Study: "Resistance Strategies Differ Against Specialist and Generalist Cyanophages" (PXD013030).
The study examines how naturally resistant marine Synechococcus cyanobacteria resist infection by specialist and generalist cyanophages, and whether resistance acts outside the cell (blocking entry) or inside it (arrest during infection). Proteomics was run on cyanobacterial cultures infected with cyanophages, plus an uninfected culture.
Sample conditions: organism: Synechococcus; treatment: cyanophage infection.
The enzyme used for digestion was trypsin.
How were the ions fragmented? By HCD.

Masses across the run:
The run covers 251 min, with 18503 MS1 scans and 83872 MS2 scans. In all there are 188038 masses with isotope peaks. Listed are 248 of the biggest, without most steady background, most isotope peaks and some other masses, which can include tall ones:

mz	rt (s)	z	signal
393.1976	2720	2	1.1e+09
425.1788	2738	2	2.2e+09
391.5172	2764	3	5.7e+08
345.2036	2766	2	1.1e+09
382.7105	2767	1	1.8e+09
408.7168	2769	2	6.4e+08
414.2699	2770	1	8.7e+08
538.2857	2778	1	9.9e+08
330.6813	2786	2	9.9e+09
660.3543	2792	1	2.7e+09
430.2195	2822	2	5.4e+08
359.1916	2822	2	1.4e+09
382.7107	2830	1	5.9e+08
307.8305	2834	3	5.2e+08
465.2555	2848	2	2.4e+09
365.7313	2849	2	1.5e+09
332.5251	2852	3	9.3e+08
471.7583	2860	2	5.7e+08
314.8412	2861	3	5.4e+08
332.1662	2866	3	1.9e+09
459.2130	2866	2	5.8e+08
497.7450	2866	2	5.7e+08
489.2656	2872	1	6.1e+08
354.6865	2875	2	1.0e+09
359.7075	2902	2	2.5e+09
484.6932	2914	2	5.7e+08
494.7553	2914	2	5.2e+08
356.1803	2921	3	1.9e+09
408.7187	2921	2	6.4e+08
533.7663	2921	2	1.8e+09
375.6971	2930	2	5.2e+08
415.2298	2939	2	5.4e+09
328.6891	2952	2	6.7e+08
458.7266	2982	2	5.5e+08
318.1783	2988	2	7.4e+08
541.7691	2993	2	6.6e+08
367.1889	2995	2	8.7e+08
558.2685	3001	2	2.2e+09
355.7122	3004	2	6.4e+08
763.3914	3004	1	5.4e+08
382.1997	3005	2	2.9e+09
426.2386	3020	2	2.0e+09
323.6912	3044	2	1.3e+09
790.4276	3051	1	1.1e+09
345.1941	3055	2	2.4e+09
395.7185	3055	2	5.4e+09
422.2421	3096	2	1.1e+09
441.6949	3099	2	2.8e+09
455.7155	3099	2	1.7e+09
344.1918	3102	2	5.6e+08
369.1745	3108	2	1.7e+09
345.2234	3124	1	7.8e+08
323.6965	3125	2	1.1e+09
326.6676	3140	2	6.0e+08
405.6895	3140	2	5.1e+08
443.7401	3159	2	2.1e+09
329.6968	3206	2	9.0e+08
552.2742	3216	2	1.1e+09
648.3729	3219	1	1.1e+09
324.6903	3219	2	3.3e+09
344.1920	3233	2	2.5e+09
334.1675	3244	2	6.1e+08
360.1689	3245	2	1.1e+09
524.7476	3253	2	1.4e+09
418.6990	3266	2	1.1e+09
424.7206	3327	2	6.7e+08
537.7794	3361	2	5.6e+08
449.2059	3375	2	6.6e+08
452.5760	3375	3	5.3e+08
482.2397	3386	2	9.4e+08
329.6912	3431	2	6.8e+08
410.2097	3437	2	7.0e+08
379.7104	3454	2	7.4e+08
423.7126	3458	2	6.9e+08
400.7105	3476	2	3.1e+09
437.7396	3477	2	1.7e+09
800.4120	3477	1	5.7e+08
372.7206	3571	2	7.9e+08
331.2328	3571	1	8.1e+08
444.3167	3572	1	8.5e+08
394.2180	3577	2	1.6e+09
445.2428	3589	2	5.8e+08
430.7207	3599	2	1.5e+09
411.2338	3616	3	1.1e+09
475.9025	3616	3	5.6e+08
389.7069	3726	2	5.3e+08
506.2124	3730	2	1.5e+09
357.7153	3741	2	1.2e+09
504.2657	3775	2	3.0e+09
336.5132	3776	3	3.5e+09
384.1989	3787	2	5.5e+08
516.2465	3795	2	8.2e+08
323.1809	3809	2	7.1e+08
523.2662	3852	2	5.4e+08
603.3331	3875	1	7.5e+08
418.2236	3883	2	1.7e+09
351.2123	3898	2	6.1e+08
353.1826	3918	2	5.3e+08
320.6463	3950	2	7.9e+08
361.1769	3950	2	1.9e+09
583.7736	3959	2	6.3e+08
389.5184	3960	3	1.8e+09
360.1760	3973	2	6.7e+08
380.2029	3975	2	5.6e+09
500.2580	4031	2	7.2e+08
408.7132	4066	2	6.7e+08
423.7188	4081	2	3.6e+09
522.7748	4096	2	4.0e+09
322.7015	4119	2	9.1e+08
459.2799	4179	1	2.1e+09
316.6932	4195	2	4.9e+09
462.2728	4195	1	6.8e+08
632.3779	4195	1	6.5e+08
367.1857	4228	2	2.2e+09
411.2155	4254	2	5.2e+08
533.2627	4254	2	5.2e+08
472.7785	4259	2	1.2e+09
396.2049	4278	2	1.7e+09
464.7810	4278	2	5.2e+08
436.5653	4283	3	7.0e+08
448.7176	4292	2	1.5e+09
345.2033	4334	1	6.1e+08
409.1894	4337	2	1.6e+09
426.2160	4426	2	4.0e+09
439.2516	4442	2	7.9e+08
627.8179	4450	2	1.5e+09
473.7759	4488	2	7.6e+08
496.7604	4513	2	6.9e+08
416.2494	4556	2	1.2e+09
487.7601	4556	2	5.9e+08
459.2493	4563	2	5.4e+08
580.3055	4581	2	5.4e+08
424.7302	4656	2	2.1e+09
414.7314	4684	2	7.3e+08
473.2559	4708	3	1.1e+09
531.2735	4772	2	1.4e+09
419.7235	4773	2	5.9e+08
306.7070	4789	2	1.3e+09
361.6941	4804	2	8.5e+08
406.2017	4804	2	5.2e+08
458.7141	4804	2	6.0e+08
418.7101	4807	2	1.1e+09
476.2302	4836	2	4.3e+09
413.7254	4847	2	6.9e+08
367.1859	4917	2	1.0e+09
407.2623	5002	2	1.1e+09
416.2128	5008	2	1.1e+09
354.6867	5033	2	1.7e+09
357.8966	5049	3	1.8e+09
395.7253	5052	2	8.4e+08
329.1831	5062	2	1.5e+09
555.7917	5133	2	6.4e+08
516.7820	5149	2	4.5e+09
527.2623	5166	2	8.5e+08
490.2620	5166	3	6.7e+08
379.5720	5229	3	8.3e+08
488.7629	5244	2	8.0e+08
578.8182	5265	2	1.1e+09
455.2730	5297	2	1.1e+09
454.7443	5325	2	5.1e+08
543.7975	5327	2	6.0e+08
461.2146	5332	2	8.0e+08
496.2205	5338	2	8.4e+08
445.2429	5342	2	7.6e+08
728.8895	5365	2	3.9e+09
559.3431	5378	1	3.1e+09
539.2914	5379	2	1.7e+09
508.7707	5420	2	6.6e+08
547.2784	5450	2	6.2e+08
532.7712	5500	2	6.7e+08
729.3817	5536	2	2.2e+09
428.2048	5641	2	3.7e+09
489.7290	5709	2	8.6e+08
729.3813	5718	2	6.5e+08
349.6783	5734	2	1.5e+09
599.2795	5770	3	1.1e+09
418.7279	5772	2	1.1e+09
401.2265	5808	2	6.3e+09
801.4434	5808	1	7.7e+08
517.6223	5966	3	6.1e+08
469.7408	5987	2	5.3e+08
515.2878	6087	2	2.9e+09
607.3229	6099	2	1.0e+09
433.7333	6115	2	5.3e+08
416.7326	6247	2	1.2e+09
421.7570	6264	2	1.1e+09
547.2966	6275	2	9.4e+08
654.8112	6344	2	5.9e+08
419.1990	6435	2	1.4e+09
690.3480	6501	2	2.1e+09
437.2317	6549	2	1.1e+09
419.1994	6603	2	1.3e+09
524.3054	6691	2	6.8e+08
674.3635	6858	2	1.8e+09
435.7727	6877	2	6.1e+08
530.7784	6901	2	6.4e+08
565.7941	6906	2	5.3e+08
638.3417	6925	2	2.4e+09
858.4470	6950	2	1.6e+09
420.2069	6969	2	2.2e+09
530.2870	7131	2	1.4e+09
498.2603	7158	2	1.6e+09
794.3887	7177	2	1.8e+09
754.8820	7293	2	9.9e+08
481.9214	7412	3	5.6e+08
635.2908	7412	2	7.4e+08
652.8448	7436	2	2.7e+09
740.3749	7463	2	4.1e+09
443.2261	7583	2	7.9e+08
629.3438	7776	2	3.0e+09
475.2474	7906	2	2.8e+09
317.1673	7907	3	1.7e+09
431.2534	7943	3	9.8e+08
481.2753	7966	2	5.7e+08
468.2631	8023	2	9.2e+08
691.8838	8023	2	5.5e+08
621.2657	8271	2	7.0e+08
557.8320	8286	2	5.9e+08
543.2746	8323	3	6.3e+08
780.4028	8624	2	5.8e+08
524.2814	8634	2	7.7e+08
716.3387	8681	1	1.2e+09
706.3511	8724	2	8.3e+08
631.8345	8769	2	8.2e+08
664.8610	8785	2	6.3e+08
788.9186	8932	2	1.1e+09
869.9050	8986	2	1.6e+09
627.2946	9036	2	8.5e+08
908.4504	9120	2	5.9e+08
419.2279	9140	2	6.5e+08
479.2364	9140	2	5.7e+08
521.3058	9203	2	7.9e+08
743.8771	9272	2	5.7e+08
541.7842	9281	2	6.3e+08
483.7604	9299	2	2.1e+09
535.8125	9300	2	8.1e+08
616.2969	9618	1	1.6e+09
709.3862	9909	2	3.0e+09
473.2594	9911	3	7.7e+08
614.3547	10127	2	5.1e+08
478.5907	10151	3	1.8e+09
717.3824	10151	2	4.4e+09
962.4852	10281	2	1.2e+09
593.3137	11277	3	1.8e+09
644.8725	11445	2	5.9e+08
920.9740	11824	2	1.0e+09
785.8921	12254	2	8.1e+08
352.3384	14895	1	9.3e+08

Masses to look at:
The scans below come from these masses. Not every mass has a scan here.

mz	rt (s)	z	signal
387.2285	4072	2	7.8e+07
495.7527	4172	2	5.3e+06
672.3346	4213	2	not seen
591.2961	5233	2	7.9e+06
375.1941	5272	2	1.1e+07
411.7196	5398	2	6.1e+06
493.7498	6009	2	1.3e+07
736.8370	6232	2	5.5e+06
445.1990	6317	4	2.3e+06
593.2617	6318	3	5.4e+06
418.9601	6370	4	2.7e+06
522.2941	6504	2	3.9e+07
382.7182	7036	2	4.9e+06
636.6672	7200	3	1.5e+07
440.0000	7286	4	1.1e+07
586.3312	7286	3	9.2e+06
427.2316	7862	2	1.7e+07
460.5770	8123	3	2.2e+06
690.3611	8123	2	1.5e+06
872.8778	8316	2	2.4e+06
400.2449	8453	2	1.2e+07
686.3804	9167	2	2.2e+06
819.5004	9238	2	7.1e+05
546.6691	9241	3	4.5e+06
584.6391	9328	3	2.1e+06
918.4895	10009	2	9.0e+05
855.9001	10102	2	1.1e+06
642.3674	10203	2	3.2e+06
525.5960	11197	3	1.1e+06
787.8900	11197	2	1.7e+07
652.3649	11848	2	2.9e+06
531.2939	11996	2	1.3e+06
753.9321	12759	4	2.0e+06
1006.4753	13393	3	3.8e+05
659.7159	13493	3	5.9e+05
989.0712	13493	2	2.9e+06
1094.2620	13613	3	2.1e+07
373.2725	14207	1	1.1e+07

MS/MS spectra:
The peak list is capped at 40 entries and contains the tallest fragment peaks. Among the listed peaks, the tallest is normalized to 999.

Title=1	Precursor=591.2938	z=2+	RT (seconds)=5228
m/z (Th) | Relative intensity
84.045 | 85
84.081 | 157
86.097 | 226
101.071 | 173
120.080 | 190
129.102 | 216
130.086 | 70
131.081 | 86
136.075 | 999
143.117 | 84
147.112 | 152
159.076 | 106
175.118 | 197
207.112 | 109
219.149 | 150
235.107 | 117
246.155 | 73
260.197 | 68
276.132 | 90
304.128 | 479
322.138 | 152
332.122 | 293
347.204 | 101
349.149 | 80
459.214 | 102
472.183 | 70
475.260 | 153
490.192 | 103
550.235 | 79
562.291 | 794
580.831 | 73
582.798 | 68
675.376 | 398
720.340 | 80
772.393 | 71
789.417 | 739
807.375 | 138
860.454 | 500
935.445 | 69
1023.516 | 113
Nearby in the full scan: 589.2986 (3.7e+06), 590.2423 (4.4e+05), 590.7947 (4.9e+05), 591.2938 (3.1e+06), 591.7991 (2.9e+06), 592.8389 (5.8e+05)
Hits:
1. GTYANLSQTAR [good]
What each peak is:
- y1, 175.118
- y2, 246.155
- y3, 347.204
- y4, 475.260
- y5, 562.291
- y6, 675.376
- y7, 789.417
- y8, 860.454
- y9, 1023.516
- b2, 159.076
- b3, 322.138
- y7-NH3, 772.393
- b3-H2O, 304.128
- b5-NH3, 490.192
- a2, 131.081
- internal YA-CO, 207.112
- internal YA, 235.107
- internal YAN, 349.149
- Imm-Q-NH3, 84.045
- Imm-L/I, 86.097
- Imm-Q, 101.071
- Imm-Y, 136.075

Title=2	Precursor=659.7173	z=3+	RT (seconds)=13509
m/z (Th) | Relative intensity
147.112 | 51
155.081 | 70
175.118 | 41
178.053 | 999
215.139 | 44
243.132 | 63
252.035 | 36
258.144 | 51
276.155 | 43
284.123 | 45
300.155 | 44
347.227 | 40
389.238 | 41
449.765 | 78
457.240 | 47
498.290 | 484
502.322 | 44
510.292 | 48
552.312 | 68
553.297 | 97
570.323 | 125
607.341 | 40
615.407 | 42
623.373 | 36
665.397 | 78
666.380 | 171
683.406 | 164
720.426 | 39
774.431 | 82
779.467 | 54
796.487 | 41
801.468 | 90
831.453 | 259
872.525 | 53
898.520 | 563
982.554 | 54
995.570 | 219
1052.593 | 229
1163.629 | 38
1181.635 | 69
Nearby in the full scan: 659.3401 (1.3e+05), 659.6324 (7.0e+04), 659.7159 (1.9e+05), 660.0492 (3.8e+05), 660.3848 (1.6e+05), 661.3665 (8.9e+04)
Hits:
1. IGLNTALLEGPPGELLIEK [good]
What each peak is:
- y1, 147.112
- y2, 276.155
- y3, 389.238
- y4, 502.322
- y5, 615.407
- y7, 801.468
- y8, 898.520
- y8²⁺, 449.765
- y9, 995.570
- y9²⁺, 498.290
- y10, 1052.593
- y11, 1181.635
- b6, 570.323
- b7, 683.406
- b8, 796.487
- b10, 982.554
- y2-H2O, 258.144
- y11-H2O, 1163.629
- b6-H2O, 552.312
- b6-NH3, 553.297
- b7-H2O, 665.397
- b7-NH3, 666.380
- b8-NH3, 779.467
- internal GP, 155.081
- internal LE-CO, 215.139
- internal LE, 243.132
- internal EGP, 284.123
- internal LEG, 300.155
- internal PGELL, 510.292
- internal PPGELL, 607.341
- internal PGELLI, 623.373

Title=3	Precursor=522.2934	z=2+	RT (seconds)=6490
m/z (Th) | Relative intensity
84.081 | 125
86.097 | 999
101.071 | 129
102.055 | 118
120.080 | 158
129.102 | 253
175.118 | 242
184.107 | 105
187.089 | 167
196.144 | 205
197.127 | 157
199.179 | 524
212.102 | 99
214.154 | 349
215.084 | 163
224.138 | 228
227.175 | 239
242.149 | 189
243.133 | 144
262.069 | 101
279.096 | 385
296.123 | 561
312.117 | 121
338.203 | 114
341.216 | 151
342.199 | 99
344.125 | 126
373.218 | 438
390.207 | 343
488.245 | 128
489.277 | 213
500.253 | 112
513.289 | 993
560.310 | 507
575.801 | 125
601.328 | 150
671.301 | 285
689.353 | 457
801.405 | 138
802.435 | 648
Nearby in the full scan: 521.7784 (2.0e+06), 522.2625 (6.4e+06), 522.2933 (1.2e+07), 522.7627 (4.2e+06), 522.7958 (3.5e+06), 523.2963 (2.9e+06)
Hits:
1. QLLEAVSQR [firm]
What each peak is:
- y1, 175.118
- y3, 390.207
- y4, 489.277
- y5, 560.310
- y6, 689.353
- y7, 802.435
- b2, 242.149
- b2-H2O, 224.138
- b3-NH3, 338.203
- a1, 101.071
- a2, 214.154
- precursor-H2O²⁺, 513.289
- internal LL-CO, 199.179
- internal LL, 227.175
- internal LE, 243.133
- Imm-L/I, 86.097
- Imm-E, 102.055

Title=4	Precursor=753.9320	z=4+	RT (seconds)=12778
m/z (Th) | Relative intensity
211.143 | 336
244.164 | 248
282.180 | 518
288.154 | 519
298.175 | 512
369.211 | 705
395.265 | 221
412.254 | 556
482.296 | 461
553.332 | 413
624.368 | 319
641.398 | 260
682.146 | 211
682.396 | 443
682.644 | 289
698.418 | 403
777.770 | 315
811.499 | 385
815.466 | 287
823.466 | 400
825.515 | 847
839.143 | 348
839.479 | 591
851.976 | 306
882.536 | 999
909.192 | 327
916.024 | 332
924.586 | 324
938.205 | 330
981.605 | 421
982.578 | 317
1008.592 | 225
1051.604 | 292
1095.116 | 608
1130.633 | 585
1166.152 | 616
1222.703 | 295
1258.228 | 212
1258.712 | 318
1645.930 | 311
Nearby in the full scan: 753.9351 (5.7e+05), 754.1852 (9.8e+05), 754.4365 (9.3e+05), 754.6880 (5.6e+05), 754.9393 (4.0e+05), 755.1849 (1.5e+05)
Hits: unassigned

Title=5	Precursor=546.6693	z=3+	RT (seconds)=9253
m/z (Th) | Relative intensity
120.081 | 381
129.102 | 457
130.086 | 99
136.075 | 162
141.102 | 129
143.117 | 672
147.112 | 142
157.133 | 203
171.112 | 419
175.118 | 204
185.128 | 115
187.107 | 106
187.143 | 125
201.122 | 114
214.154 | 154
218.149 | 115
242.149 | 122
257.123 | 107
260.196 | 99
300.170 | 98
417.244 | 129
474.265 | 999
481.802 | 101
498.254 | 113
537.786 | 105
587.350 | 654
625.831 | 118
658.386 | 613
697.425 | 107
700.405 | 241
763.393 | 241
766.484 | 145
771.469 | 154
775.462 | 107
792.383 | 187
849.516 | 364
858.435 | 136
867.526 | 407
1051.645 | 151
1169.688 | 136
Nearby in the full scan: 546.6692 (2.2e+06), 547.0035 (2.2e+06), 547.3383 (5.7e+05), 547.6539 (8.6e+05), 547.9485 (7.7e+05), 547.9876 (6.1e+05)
Hits:
1. AVGLKPSLTLAIGAQAK [firm]
What each peak is:
- y1, 147.112
- y2, 218.149
- y4, 417.244
- y5, 474.265
- y6, 587.350
- y7, 658.386
- y8, 771.469
- y12, 1169.688
- b2, 171.112
- b8, 766.484
- b9, 867.526
- b11, 1051.645
- y1-H2O, 129.102
- y1-NH3, 130.086
- y2-NH3, 201.122
- y14-NH3²⁺, 697.425
- y16-NH3²⁺, 775.462
- b9-H2O, 849.516
- b10-H2O²⁺, 481.802
- a2, 143.117
- internal LA-CO, 157.133
- internal LA, 185.128
- internal AIG, 242.149
- internal GAQ, 257.123

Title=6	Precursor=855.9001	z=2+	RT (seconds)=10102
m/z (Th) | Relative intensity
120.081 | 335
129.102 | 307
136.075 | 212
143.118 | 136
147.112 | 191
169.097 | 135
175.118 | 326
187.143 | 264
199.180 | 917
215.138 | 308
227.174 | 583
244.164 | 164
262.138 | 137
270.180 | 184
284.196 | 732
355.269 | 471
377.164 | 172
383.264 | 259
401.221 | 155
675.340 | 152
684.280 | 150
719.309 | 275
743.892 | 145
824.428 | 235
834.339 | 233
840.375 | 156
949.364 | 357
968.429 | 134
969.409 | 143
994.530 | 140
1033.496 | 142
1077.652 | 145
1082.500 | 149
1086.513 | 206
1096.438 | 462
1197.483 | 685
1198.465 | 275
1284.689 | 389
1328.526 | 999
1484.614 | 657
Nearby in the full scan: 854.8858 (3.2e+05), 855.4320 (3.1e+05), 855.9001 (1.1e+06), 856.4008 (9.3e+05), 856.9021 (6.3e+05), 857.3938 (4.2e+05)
Hits:
1. IIGVMTFDDGGEVDDK [firm]
What each peak is:
- y1, 147.112
- y2, 262.138
- y3, 377.164
- y8, 834.339
- y9, 949.364
- y10, 1096.438
- y11, 1197.483
- y12, 1328.526
- y14, 1484.614
- b2, 227.174
- b3, 284.196
- b4, 383.264
- y1-H2O, 129.102
- a2, 199.180
- a4, 355.269
- internal IGV, 270.180
- internal IGVM, 401.221
- Imm-F, 120.081

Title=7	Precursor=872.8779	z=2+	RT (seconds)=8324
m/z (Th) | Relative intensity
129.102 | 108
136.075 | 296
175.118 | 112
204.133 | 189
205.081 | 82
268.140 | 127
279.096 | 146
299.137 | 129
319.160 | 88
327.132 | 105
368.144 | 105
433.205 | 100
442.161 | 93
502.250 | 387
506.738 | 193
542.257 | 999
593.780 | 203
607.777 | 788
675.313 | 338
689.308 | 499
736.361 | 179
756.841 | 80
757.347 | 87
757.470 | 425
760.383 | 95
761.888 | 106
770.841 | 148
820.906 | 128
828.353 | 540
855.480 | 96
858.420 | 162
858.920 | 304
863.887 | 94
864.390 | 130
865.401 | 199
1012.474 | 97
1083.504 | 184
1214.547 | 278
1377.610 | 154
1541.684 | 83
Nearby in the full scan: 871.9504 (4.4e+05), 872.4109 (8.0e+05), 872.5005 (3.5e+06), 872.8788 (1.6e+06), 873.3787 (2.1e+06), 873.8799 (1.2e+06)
Hits:
1. [Gln->pyro-Glu]-QRPHPHEFAMYYDA [firm]
What each peak is:
- y2, 205.081
- y3, 368.144
- b2, 268.140
- b4, 502.250
- b6, 736.361
- b7, 865.401
- b7²⁺, 433.205
- b8, 1012.474
- b8²⁺, 506.738
- b9, 1083.504
- b9²⁺, 542.257
- b10, 1214.547
- b10²⁺, 607.777
- b11, 1377.610
- b11²⁺, 689.308
- b12²⁺, 770.841
- b13²⁺, 828.353
- internal YD, 279.096
- internal YY-CO, 299.137
- internal YY, 327.132
- internal YYD, 442.161
- Imm-Y, 136.075

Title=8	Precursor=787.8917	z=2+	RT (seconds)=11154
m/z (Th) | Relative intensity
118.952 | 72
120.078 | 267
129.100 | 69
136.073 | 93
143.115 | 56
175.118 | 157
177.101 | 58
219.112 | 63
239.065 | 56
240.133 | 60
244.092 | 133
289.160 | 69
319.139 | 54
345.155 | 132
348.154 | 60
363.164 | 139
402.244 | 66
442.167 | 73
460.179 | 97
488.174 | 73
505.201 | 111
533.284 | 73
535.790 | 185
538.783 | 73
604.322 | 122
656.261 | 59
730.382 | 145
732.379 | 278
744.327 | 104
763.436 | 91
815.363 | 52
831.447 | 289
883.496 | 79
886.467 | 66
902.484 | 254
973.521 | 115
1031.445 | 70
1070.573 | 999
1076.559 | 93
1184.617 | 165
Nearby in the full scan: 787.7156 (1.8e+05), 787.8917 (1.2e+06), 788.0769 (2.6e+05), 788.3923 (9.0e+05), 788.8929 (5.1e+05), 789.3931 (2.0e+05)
Hits:
1. ADGFNPAAVQAMINR [firm]
What each peak is:
- y1, 175.118
- y2, 289.160
- y3, 402.244
- y4, 533.284
- y5, 604.322
- y6, 732.379
- y7, 831.447
- y8, 902.484
- y9, 973.521
- y10, 1070.573
- y10²⁺, 535.790
- y11, 1184.617
- b3, 244.092
- b5, 505.201
- b8, 744.327
- b5-NH3, 488.174
- b7-NH3, 656.261
- internal PAA, 240.133
- internal GFN, 319.139
- Imm-F, 120.078

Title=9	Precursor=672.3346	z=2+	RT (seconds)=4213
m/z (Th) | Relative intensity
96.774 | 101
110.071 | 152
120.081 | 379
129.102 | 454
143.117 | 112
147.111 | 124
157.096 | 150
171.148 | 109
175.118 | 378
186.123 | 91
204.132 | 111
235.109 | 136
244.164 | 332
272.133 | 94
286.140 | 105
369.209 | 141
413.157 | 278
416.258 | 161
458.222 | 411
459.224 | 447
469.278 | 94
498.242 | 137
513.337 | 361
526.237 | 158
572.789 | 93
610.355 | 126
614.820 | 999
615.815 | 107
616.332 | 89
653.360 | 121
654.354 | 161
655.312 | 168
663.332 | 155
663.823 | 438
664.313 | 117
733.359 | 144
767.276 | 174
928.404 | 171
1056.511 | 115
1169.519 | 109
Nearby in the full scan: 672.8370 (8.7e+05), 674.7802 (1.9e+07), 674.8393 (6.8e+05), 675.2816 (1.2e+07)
Hits:
1. DRQQAEAELQR [firm]
What each peak is:
- y1, 175.118
- y3, 416.258
- y5, 616.332
- y10²⁺, 614.820
- b2, 272.133
- b8, 928.404
- precursor-H2O²⁺, 663.332
- precursor-NH3²⁺, 663.823

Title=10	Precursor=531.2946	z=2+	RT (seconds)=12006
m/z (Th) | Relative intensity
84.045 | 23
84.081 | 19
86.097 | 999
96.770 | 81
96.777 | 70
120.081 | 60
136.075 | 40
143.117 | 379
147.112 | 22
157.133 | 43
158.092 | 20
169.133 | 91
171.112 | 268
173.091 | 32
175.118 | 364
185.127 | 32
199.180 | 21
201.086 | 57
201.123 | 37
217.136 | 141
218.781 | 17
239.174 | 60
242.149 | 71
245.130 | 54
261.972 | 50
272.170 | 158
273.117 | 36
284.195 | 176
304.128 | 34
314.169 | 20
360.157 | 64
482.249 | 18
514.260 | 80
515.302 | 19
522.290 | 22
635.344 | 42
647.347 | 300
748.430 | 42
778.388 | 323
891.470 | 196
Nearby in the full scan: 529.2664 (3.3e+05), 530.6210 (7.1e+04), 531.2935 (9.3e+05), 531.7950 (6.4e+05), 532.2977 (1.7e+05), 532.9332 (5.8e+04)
Hits:
1. GLLMDPLFR [good]
What each peak is:
- y1, 175.118
- y5, 647.347
- y6, 778.388
- y7, 891.470
- b2, 171.112
- b3, 284.195
- y1-NH3, 158.092
- a2, 143.117
- precursor-H2O²⁺, 522.290
- internal LM-CO, 217.136
- internal LM, 245.130
- internal LMD, 360.157
- Imm-L/I, 86.097
- Imm-F, 120.081

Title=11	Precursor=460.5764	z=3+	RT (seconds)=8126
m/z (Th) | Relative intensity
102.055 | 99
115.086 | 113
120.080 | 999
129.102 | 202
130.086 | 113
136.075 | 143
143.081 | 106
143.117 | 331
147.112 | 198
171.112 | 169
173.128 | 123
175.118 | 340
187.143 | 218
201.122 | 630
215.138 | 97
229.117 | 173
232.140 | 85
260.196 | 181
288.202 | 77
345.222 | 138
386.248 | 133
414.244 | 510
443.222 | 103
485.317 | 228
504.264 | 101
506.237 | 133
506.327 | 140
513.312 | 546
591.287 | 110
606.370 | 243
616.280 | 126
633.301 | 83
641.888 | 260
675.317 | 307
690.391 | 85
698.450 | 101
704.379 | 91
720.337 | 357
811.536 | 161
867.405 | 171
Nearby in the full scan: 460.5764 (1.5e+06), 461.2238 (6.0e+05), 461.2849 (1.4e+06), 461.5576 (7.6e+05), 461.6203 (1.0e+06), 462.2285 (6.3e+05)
Hits:
1. RSGLVFSEDELK [firm]
What each peak is:
- y1, 147.112
- y2, 260.196
- y4, 504.264
- y5, 633.301
- y6, 720.337
- y7, 867.405
- b4, 414.244
- b5, 513.312
- y1-H2O, 129.102
- y1-NH3, 130.086
- y5-NH3, 616.280
- a4, 386.248
- a5, 485.317
- Imm-E, 102.055
- Imm-F, 120.080

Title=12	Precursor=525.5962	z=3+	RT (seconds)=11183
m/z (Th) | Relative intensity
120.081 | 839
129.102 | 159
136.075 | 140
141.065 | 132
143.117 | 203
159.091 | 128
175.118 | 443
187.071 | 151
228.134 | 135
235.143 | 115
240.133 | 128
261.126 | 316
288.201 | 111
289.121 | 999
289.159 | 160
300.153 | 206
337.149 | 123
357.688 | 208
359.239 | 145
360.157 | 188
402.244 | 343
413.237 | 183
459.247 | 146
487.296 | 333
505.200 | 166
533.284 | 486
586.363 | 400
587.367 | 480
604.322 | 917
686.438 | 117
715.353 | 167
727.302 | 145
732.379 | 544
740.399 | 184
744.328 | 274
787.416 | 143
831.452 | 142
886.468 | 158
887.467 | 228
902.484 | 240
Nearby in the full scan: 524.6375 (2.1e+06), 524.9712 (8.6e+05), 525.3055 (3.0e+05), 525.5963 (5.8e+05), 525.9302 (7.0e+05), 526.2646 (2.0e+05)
Same neutral mass as scan 8, in a different charge state and at about the same time. The peaks in common include that scan's y1, y2, y3, y4, y5, y6, y7 and y8.
Hits:
1. ADGFNPAAVQAMINR [firm]
What each peak is:
- y1, 175.118
- y2, 289.159
- y3, 402.244
- y4, 533.284
- y5, 604.322
- y6, 732.379
- y7, 831.452
- y8, 902.484
- b2, 187.071
- b5, 505.200
- b8, 744.328
- y6-NH3, 715.353
- b8-NH3, 727.302
- internal VQ, 228.134
- internal PAA, 240.133
- Imm-F, 120.081
Another precursor seems to contribute: KLGLPDDFVVQAIR [z=3] - y2 288.201, y3 359.239, y4 487.296, y5 586.363, b8 886.468

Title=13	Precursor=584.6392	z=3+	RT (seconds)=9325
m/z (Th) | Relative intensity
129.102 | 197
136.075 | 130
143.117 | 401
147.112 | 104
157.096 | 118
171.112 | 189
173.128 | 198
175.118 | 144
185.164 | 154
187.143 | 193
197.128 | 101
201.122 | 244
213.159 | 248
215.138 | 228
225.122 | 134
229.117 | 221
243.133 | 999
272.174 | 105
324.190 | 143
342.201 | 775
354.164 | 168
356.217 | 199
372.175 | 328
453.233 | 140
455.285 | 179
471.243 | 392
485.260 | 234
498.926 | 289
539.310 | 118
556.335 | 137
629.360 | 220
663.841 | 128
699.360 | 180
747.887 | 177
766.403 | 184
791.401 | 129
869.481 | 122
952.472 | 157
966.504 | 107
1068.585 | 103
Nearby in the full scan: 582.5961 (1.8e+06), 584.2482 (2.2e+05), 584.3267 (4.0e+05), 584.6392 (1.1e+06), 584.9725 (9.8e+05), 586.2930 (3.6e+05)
Hits:
1. GISPADFALNHPAGSLGK [good]
What each peak is:
- y1, 147.112
- y7, 629.360
- y13²⁺, 663.841
- y14²⁺, 699.360
- y15²⁺, 747.887
- y15³⁺, 498.926
- y16²⁺, 791.401
- b2, 171.112
- y1-H2O, 129.102
- a2, 143.117

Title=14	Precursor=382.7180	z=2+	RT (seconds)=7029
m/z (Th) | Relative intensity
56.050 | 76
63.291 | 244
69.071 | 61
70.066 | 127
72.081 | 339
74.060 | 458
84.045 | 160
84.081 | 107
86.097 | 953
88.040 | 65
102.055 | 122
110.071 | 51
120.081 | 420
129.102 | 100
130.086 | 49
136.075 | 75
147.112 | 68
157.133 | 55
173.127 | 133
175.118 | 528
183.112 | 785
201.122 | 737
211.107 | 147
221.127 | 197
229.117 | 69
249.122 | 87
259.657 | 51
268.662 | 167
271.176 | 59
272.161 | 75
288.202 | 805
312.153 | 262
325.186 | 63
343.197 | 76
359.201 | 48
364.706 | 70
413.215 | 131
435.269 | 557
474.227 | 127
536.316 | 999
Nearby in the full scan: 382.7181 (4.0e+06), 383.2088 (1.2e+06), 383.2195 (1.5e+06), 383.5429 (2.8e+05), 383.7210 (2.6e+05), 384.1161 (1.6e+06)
Hits: unknown

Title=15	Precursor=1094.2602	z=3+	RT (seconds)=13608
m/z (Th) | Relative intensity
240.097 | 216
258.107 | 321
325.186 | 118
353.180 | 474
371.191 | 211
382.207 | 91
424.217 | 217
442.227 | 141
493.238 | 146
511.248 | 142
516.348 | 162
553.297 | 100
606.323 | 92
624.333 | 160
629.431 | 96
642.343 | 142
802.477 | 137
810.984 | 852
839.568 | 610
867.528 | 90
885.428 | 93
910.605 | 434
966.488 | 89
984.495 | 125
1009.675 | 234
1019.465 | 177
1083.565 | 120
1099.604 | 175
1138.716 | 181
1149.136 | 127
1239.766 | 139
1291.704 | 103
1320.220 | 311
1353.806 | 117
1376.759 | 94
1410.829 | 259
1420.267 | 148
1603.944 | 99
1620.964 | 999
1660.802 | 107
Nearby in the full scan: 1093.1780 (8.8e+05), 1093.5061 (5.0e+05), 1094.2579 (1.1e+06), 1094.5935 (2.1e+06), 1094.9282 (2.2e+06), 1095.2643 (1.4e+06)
Hits:
1. EQLASLGGEVVGEDYLPLGNTEVAPIIAK[Carbamidomethyl]IK [fair]
2. EQLASLGGEVVGEDYLPLGNTEVAPIIAKIK[Carbamidomethyl] [speculative]
Positional isomers that this scan does not fully resolve.
What each peak is (best match):
- y4, 516.348
- y5, 629.431
- y7, 839.568
- y8, 910.605
- y9, 1009.675
- y10, 1138.716
- y11, 1239.766
- y12, 1353.806
- y13, 1410.829
- y15, 1620.964
- y15²⁺, 810.984
- y16²⁺, 867.528
- y20²⁺, 1099.604
- y21²⁺, 1149.136
- y24²⁺, 1291.704
- y25²⁺, 1320.220
- y26²⁺, 1376.759
- y27²⁺, 1420.267
- b2, 258.107
- b3, 371.191
- b4, 442.227
- b6, 642.343
- b9, 885.428
- b10, 984.495
- b11, 1083.565
- b16, 1660.802
- y15-NH3, 1603.944
- y15-NH3²⁺, 802.477
- b2-H2O, 240.097
- b3-H2O, 353.180
- b4-H2O, 424.217
- b5-H2O, 511.248
- b6-H2O, 624.333
- b10-H2O, 966.488
- internal PLGN, 382.207

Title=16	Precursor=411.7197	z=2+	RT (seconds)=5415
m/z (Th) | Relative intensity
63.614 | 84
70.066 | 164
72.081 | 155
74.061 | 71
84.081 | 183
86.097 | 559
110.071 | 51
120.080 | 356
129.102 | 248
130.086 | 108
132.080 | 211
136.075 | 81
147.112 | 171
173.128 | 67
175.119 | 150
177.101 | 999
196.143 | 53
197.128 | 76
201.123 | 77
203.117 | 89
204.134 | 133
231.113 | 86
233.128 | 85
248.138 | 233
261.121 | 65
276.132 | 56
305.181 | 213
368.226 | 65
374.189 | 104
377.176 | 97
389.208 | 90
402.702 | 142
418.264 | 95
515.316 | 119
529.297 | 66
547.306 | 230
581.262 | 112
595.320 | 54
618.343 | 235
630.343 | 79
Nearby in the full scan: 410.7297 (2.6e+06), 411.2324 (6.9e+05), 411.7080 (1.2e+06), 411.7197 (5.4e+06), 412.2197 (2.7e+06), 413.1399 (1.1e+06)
Hits:
1. [Carbamidomethyl]-FAELTGK [good]
What each peak is:
- y1, 147.112
- y2, 204.134
- y3, 305.181
- y4, 418.264
- y5, 547.306
- y6, 618.343
- b2, 276.132
- y1-H2O, 129.102
- y1-NH3, 130.086
- y4-NH3²⁺, 201.123
- y5-H2O, 529.297
- a1, 177.101
- a2, 248.138
- a3, 377.176
- Imm-T, 74.061
- Imm-K-NH3, 84.081
- Imm-L/I, 86.097
- Imm-F, 120.080

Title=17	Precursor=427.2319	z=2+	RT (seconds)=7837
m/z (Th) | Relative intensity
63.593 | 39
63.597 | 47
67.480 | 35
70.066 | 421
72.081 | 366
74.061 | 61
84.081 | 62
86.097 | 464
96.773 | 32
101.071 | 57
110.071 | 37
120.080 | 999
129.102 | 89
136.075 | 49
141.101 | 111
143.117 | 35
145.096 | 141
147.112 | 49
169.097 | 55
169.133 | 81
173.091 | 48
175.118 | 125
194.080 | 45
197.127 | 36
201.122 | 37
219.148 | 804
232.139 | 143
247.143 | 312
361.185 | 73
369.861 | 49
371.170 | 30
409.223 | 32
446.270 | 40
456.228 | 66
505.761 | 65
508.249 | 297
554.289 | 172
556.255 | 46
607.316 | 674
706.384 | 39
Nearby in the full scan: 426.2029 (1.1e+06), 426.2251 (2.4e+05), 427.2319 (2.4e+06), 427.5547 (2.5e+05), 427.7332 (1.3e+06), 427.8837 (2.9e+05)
Hits:
1. FVVFEGR [firm]
What each peak is:
- y1, 175.118
- y2, 232.139
- y3, 361.185
- y4, 508.249
- y5, 607.316
- y6, 706.384
- b2, 247.143
- a2, 219.148
- Imm-V, 72.081
- Imm-F, 120.080

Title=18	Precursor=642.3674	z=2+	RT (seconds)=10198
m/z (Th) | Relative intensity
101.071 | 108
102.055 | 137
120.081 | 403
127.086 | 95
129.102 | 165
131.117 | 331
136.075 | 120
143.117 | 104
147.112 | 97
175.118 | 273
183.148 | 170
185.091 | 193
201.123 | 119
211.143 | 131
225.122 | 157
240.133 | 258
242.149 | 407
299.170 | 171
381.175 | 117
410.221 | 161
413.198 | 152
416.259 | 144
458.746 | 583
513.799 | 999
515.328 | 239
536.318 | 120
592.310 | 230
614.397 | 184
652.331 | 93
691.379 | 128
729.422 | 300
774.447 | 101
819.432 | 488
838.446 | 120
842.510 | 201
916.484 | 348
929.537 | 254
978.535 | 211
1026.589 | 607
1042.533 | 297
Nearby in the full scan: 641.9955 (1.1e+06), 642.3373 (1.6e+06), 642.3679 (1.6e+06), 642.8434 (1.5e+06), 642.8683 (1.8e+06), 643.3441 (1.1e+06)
Hits:
1. GSLPSLDVVVAAR [firm]
What each peak is:
- y1, 175.118
- y4, 416.259
- y5, 515.328
- y6, 614.397
- y7, 729.422
- y8, 842.510
- y9, 929.537
- y10, 1026.589
- y10²⁺, 513.799
- b3-H2O, 240.133
- b7-H2O, 652.331
Another precursor seems to contribute: LQGFFVGQLM[Oxidation]K [z=2] - y1 147.112, b2 242.149, b3 299.170, y5 592.310, y6 691.379, y7 838.446, y9 1042.533

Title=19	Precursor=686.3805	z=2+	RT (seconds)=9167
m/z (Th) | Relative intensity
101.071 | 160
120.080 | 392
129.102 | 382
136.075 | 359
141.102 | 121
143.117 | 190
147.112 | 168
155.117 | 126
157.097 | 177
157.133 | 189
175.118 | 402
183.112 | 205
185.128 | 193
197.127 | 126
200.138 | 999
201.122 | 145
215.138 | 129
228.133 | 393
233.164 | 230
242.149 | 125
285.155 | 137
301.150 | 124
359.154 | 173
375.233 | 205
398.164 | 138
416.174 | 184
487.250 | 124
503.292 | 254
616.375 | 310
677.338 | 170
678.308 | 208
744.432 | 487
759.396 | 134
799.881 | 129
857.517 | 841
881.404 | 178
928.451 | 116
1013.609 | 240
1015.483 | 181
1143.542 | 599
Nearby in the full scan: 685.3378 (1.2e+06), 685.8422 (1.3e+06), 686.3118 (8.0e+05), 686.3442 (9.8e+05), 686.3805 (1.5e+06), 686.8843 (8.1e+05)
Hits:
1. VGSDGVLQLQSIR [firm]
What each peak is:
- y1, 175.118
- y3, 375.233
- y4, 503.292
- y5, 616.375
- y6, 744.432
- y7, 857.517
- y9, 1013.609
- b2, 157.097
- b4, 359.154
- b5, 416.174
- b5-H2O, 398.164
- a2, 129.102
- Imm-Q, 101.071

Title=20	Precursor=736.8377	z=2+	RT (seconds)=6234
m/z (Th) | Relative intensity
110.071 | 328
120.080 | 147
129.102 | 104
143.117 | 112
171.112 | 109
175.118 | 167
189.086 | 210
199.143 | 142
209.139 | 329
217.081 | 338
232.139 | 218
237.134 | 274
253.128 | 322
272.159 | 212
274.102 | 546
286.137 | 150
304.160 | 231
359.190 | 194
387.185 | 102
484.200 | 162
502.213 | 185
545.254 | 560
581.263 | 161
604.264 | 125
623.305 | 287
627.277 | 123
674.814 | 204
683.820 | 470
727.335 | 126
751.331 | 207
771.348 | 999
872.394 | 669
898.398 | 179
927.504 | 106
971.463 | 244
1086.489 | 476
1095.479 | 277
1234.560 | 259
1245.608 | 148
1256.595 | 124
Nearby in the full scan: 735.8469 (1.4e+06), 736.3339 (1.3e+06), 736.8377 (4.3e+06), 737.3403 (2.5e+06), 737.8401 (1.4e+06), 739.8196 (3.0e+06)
Hits:
1. SEGLDVTPEPEDGK [firm]
What each peak is:
- y5, 545.254
- y7, 771.348
- y8, 872.394
- y9, 971.463
- y10, 1086.489
- y12, 1256.595
- b2, 217.081
- b3, 274.102
- b4, 387.185
- b5, 502.213
- y1-H2O, 129.102
- b5-H2O, 484.200
- a2, 189.086
- a4, 359.190
- internal GL-CO, 143.117
- internal GL, 171.112
- internal GLD, 286.137

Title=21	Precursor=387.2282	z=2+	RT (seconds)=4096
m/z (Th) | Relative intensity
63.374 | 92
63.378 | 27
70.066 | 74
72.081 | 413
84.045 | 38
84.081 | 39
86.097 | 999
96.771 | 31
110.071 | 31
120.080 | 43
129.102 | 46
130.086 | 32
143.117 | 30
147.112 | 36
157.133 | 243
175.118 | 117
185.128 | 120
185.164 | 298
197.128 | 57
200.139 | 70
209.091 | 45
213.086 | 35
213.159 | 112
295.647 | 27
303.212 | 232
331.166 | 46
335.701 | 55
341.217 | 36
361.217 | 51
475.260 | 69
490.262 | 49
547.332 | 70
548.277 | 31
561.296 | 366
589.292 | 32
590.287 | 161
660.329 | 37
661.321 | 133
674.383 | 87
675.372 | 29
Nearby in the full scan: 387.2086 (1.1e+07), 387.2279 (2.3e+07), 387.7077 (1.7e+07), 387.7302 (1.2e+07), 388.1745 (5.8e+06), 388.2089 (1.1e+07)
Hits:
1. VLAEVSR [firm]
What each peak is:
- y1, 175.118
- y3, 361.217
- y4, 490.262
- y5, 561.296
- y6, 674.383
- b2, 213.159
- a2, 185.164
- internal LA-CO, 157.133
- internal LA, 185.128
- Imm-V, 72.081
- Imm-E-H2O, 84.045
- Imm-L/I, 86.097

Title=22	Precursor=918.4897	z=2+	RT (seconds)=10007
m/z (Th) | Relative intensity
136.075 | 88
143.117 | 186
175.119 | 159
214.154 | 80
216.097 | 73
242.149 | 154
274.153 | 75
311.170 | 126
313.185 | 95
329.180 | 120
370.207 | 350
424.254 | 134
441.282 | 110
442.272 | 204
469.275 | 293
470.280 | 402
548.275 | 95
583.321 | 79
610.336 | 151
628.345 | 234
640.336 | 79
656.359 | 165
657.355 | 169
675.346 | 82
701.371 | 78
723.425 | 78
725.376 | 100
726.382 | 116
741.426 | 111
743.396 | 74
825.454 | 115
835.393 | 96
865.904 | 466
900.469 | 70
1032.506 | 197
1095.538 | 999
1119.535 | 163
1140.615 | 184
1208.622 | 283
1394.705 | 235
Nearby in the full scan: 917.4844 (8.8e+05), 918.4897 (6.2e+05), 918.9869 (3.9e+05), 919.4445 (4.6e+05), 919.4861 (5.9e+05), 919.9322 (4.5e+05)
Hits:
1. GGTLLWIPQETHEINK [good]
What each peak is:
- y5, 640.336
- y9, 1095.538
- y9²⁺, 548.275
- y10, 1208.622
- y11, 1394.705
- b3, 216.097
- b4, 329.180
- b5, 442.272
- b6, 628.345
- b7, 741.426
- b4-H2O, 311.170
- b5-H2O, 424.254
- b6-H2O, 610.336
- b7-H2O, 723.425

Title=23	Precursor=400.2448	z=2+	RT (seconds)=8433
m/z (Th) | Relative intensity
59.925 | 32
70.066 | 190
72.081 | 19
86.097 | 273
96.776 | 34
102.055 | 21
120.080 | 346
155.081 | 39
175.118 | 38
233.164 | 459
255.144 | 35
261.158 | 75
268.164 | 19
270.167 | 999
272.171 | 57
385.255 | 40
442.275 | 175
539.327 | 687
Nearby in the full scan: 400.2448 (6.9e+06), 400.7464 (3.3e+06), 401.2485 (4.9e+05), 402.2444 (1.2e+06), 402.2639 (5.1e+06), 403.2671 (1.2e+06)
Hits:
1. FLPGLPR [firm]
What each peak is:
- y1, 175.118
- y2, 272.171
- y3, 385.255
- y4, 442.275
- y5, 539.327
- y5²⁺, 270.167
- b2, 261.158
- y2-NH3, 255.144
- a2, 233.164
- internal PG, 155.081
- internal LPG, 268.164
- Imm-P, 70.066
- Imm-L/I, 86.097
- Imm-F, 120.080

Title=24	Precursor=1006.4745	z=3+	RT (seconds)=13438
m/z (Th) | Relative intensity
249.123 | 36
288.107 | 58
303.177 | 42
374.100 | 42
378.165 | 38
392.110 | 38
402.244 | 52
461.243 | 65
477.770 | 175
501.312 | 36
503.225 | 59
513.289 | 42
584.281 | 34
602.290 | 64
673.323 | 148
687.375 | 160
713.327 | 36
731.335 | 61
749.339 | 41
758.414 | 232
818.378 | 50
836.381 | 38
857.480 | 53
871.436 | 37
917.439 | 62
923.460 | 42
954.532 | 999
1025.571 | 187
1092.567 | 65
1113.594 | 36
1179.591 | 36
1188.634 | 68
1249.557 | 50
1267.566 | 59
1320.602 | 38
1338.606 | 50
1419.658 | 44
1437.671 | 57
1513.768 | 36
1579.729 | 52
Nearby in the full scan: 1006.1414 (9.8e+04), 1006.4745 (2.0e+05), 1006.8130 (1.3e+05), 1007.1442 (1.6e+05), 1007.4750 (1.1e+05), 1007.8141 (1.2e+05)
Hits: none found

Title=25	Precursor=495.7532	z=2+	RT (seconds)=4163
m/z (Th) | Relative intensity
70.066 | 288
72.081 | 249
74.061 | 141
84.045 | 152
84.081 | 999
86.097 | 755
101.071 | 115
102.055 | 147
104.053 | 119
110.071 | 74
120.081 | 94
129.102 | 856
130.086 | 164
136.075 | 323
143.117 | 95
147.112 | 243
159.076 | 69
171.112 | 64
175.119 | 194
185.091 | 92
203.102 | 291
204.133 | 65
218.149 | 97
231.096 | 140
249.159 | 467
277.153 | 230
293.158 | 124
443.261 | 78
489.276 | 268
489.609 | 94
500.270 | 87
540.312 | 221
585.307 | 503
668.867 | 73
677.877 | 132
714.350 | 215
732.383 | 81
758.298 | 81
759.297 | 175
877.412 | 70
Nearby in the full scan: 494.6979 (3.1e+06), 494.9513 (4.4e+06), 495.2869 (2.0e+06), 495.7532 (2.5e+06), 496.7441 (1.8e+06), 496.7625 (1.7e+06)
Hits:
1. LYEPQQGR [good]
What each peak is:
- y1, 175.119
- y5, 585.307
- y5²⁺, 293.158
- y6, 714.350
- y7, 877.412
- b2, 277.153
- a2, 249.159
- Imm-P, 70.066
- Imm-E-H2O, 84.045
- Imm-L/I, 86.097
- Imm-Q, 101.071
- Imm-E, 102.055
- Imm-Y, 136.075

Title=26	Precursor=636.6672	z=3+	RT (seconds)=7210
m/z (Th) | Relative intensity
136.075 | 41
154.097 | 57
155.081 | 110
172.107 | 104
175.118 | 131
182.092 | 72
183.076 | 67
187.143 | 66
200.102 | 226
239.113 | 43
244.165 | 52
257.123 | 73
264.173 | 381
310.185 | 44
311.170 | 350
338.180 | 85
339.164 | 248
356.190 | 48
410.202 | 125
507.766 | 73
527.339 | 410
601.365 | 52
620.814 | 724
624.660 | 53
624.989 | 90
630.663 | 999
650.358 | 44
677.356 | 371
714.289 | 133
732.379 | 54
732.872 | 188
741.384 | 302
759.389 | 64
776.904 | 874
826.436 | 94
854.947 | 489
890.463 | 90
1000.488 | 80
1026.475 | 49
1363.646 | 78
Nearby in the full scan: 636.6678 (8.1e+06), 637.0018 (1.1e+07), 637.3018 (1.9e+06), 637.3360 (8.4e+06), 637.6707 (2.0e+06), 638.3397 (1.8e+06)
Hits:
1. QAGVAQLPEATEADPVRR [firm]
What each peak is:
- y1, 175.118
- y4, 527.339
- y4²⁺, 264.173
- y9²⁺, 507.766
- y11²⁺, 620.814
- y12²⁺, 677.356
- y13²⁺, 741.384
- y14²⁺, 776.904
- y15²⁺, 826.436
- y16²⁺, 854.947
- y17²⁺, 890.463
- b2, 200.102
- b3, 257.123
- b4, 356.190
- y13-H2O²⁺, 732.379
- y13-NH3²⁺, 732.872
- b2-H2O, 182.092
- b2-NH3, 183.076
- b3-H2O, 239.113
- b4-H2O, 338.180
- b4-NH3, 339.164
- b5-NH3, 410.202
- b7-H2O, 650.358
- b14-H2O, 1363.646
- a2, 172.107
- precursor-H2O³⁺, 630.663

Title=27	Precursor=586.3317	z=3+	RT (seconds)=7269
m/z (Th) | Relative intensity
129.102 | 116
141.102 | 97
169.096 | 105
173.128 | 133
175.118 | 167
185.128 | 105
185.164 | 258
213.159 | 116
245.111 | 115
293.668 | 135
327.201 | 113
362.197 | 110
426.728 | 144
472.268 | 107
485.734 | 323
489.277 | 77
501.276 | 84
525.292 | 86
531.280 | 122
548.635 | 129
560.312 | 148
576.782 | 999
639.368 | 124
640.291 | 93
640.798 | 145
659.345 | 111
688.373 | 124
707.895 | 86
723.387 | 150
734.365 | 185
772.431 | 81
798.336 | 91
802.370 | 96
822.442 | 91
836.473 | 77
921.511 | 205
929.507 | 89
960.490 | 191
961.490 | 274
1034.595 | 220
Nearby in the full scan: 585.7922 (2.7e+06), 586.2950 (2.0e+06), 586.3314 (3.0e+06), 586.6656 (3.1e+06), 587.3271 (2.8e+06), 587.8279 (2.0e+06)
Hits:
1. LAASHGITAVIHPGGSLR [firm]
What each peak is:
- y1, 175.118
- y5, 489.277
- y6²⁺, 293.668
- y7, 723.387
- y7²⁺, 362.197
- y8, 836.473
- y13²⁺, 639.368
- y14²⁺, 707.895
- y15³⁺, 501.276
- y17³⁺, 548.635
- b2, 185.128
- b9, 822.442
- b10, 921.511
- b11, 1034.595

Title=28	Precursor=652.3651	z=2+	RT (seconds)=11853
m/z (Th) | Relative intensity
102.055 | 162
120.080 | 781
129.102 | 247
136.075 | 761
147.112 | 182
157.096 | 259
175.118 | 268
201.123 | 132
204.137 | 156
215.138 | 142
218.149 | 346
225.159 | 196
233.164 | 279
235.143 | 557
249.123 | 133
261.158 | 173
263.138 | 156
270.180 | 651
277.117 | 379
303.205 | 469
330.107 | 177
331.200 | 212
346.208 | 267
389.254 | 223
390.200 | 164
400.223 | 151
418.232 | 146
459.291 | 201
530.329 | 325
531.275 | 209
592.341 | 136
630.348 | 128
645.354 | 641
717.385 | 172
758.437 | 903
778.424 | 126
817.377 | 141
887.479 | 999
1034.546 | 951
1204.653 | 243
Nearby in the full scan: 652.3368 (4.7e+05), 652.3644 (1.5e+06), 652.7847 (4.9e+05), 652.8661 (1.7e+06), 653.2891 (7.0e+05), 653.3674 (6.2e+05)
Hits:
1. VGLFELDALQAK [firm]
What each peak is:
- y1, 147.112
- y2, 218.149
- y3, 346.208
- y4, 459.291
- y5, 530.329
- y6, 645.354
- y7, 758.437
- y8, 887.479
- y9, 1034.546
- y11, 1204.653
- b2, 157.096
- b3, 270.180
- y2-NH3, 201.123
- a2, 129.102
- internal LF-CO, 233.164
- internal FE-CO, 249.123
- internal LF, 261.158
- internal FE, 277.117
- internal LFE, 390.200
- Imm-E, 102.055
- Imm-F, 120.080

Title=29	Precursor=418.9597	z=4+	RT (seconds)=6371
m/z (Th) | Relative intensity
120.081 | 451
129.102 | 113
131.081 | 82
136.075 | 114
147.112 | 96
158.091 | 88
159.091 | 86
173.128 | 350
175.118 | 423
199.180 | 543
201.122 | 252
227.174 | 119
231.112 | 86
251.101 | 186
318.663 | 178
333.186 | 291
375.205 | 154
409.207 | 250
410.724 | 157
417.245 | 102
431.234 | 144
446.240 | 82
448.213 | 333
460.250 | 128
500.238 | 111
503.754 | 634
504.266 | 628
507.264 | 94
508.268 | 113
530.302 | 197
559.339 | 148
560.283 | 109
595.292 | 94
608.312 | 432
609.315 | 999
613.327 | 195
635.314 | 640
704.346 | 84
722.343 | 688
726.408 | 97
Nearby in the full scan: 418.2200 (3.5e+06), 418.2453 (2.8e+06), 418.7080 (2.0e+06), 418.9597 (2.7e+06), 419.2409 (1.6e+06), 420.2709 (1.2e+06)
Hits:
1. LRGDGHIAADFADGTR picked at isotope +1 [firm]
What each peak is:
- y1, 175.118
- y3, 333.186
- y4, 448.213
- b6²⁺, 318.663
- b7²⁺, 375.205
- b8²⁺, 410.724
- b9²⁺, 446.240
- b10²⁺, 503.754
- y1-NH3, 158.091
- Imm-F, 120.081

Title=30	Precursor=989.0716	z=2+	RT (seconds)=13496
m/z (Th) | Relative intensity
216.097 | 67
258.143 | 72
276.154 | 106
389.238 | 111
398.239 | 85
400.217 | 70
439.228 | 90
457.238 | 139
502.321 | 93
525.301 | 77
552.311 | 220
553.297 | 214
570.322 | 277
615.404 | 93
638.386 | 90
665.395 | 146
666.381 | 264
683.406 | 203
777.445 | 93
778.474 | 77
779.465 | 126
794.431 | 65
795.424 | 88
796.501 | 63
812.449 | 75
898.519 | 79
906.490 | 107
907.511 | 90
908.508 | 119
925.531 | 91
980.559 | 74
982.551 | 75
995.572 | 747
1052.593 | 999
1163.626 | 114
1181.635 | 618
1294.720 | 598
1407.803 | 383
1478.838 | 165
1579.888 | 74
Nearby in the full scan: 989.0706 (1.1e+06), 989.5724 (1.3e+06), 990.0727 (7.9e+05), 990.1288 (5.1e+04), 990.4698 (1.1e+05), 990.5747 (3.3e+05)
Same neutral mass as scan 2, in a different charge state and at about the same time. The peaks in common include that scan's y2, y3, y4, y5, y8, y9, y10 and y11.
Hits:
1. IGLNTALLEGPPGELLIEK [good]
What each peak is:
- y2, 276.154
- y3, 389.238
- y4, 502.321
- y5, 615.404
- y8, 898.519
- y9, 995.572
- y10, 1052.593
- y11, 1181.635
- y12, 1294.720
- y13, 1407.803
- y14, 1478.838
- y15, 1579.888
- b4, 398.239
- b6, 570.322
- b7, 683.406
- b9, 925.531
- b10, 982.551
- y2-H2O, 258.143
- y11-H2O, 1163.626
- b6-H2O, 552.311
- b6-NH3, 553.297
- b7-H2O, 665.395
- b7-NH3, 666.381
- b8-H2O, 778.474
- b8-NH3, 779.465
- b9-NH3, 908.508
- internal NT, 216.097
- internal LNTA, 400.217

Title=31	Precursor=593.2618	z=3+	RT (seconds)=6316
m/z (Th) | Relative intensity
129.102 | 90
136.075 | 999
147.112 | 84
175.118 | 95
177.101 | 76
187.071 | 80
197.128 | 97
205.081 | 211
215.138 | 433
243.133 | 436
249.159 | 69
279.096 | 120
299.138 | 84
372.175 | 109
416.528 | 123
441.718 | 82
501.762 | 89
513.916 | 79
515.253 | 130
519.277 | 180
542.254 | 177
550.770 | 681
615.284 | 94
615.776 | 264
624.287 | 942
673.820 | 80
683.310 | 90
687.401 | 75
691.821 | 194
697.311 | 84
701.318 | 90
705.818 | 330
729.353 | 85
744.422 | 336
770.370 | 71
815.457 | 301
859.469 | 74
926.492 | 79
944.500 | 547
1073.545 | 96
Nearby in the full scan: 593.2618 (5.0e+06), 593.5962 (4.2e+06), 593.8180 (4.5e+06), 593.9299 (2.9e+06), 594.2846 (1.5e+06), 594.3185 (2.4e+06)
Relative to scan 7, this peptide measures about 33.02 Da heavier. The peaks in common include scan 7's y2. Shifted by that mass, divided by the ion's charge: scan 7's b10²⁺ to 624.287, b11²⁺ to 705.818.
Hits:
1. QRPHPHEFAM[Oxidation]YYDA [firm]
What each peak is:
- y2, 205.081
- b4, 519.277
- b7²⁺, 441.718
- b8²⁺, 515.253
- b9²⁺, 550.770
- b10²⁺, 624.287
- b11²⁺, 705.818
- y2-H2O, 187.071
- b9-NH3²⁺, 542.254
- b10-H2O²⁺, 615.284
- b10-NH3²⁺, 615.776
- b11-NH3²⁺, 697.311
- internal YD, 279.096
- internal HPH, 372.175
- Imm-Y, 136.075

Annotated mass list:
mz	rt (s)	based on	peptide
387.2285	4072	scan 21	VLAEVSR
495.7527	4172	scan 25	LYEPQQGR
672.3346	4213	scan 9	DRQQAEAELQR
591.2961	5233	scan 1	GTYANLSQTAR
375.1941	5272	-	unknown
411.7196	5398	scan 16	[Carbamidomethyl]-FAELTGK
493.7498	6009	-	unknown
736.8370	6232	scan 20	SEGLDVTPEPEDGK
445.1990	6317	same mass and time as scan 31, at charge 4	QRPHPHEFAM[Oxidation]YYDA
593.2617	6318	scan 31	QRPHPHEFAM[Oxidation]YYDA
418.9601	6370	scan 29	LRGDGHIAADFADGTR picked at isotope +1
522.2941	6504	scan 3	QLLEAVSQR
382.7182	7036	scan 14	unknown
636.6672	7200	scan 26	QAGVAQLPEATEADPVRR
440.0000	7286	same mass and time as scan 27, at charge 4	LAASHGITAVIHPGGSLR
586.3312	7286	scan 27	LAASHGITAVIHPGGSLR
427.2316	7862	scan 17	FVVFEGR
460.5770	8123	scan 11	RSGLVFSEDELK
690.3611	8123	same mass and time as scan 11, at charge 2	RSGLVFSEDELK
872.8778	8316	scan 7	[Gln->pyro-Glu]-QRPHPHEFAMYYDA
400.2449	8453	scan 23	FLPGLPR
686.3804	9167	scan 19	VGSDGVLQLQSIR
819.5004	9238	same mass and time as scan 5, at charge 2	AVGLKPSLTLAIGAQAK
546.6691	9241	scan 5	AVGLKPSLTLAIGAQAK
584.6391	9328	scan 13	GISPADFALNHPAGSLGK
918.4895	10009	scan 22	GGTLLWIPQETHEINK
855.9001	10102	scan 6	IIGVMTFDDGGEVDDK
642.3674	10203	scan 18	GSLPSLDVVVAAR
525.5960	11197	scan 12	ADGFNPAAVQAMINR
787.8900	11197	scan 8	ADGFNPAAVQAMINR
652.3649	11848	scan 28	VGLFELDALQAK
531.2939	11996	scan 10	GLLMDPLFR
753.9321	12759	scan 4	unknown
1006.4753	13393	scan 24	unknown
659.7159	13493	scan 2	IGLNTALLEGPPGELLIEK
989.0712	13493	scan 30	IGLNTALLEGPPGELLIEK
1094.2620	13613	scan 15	EQLASLGGEVVGEDYLPLGNTEVAPIIAK[Carbamidomethyl]IK (uncertain)
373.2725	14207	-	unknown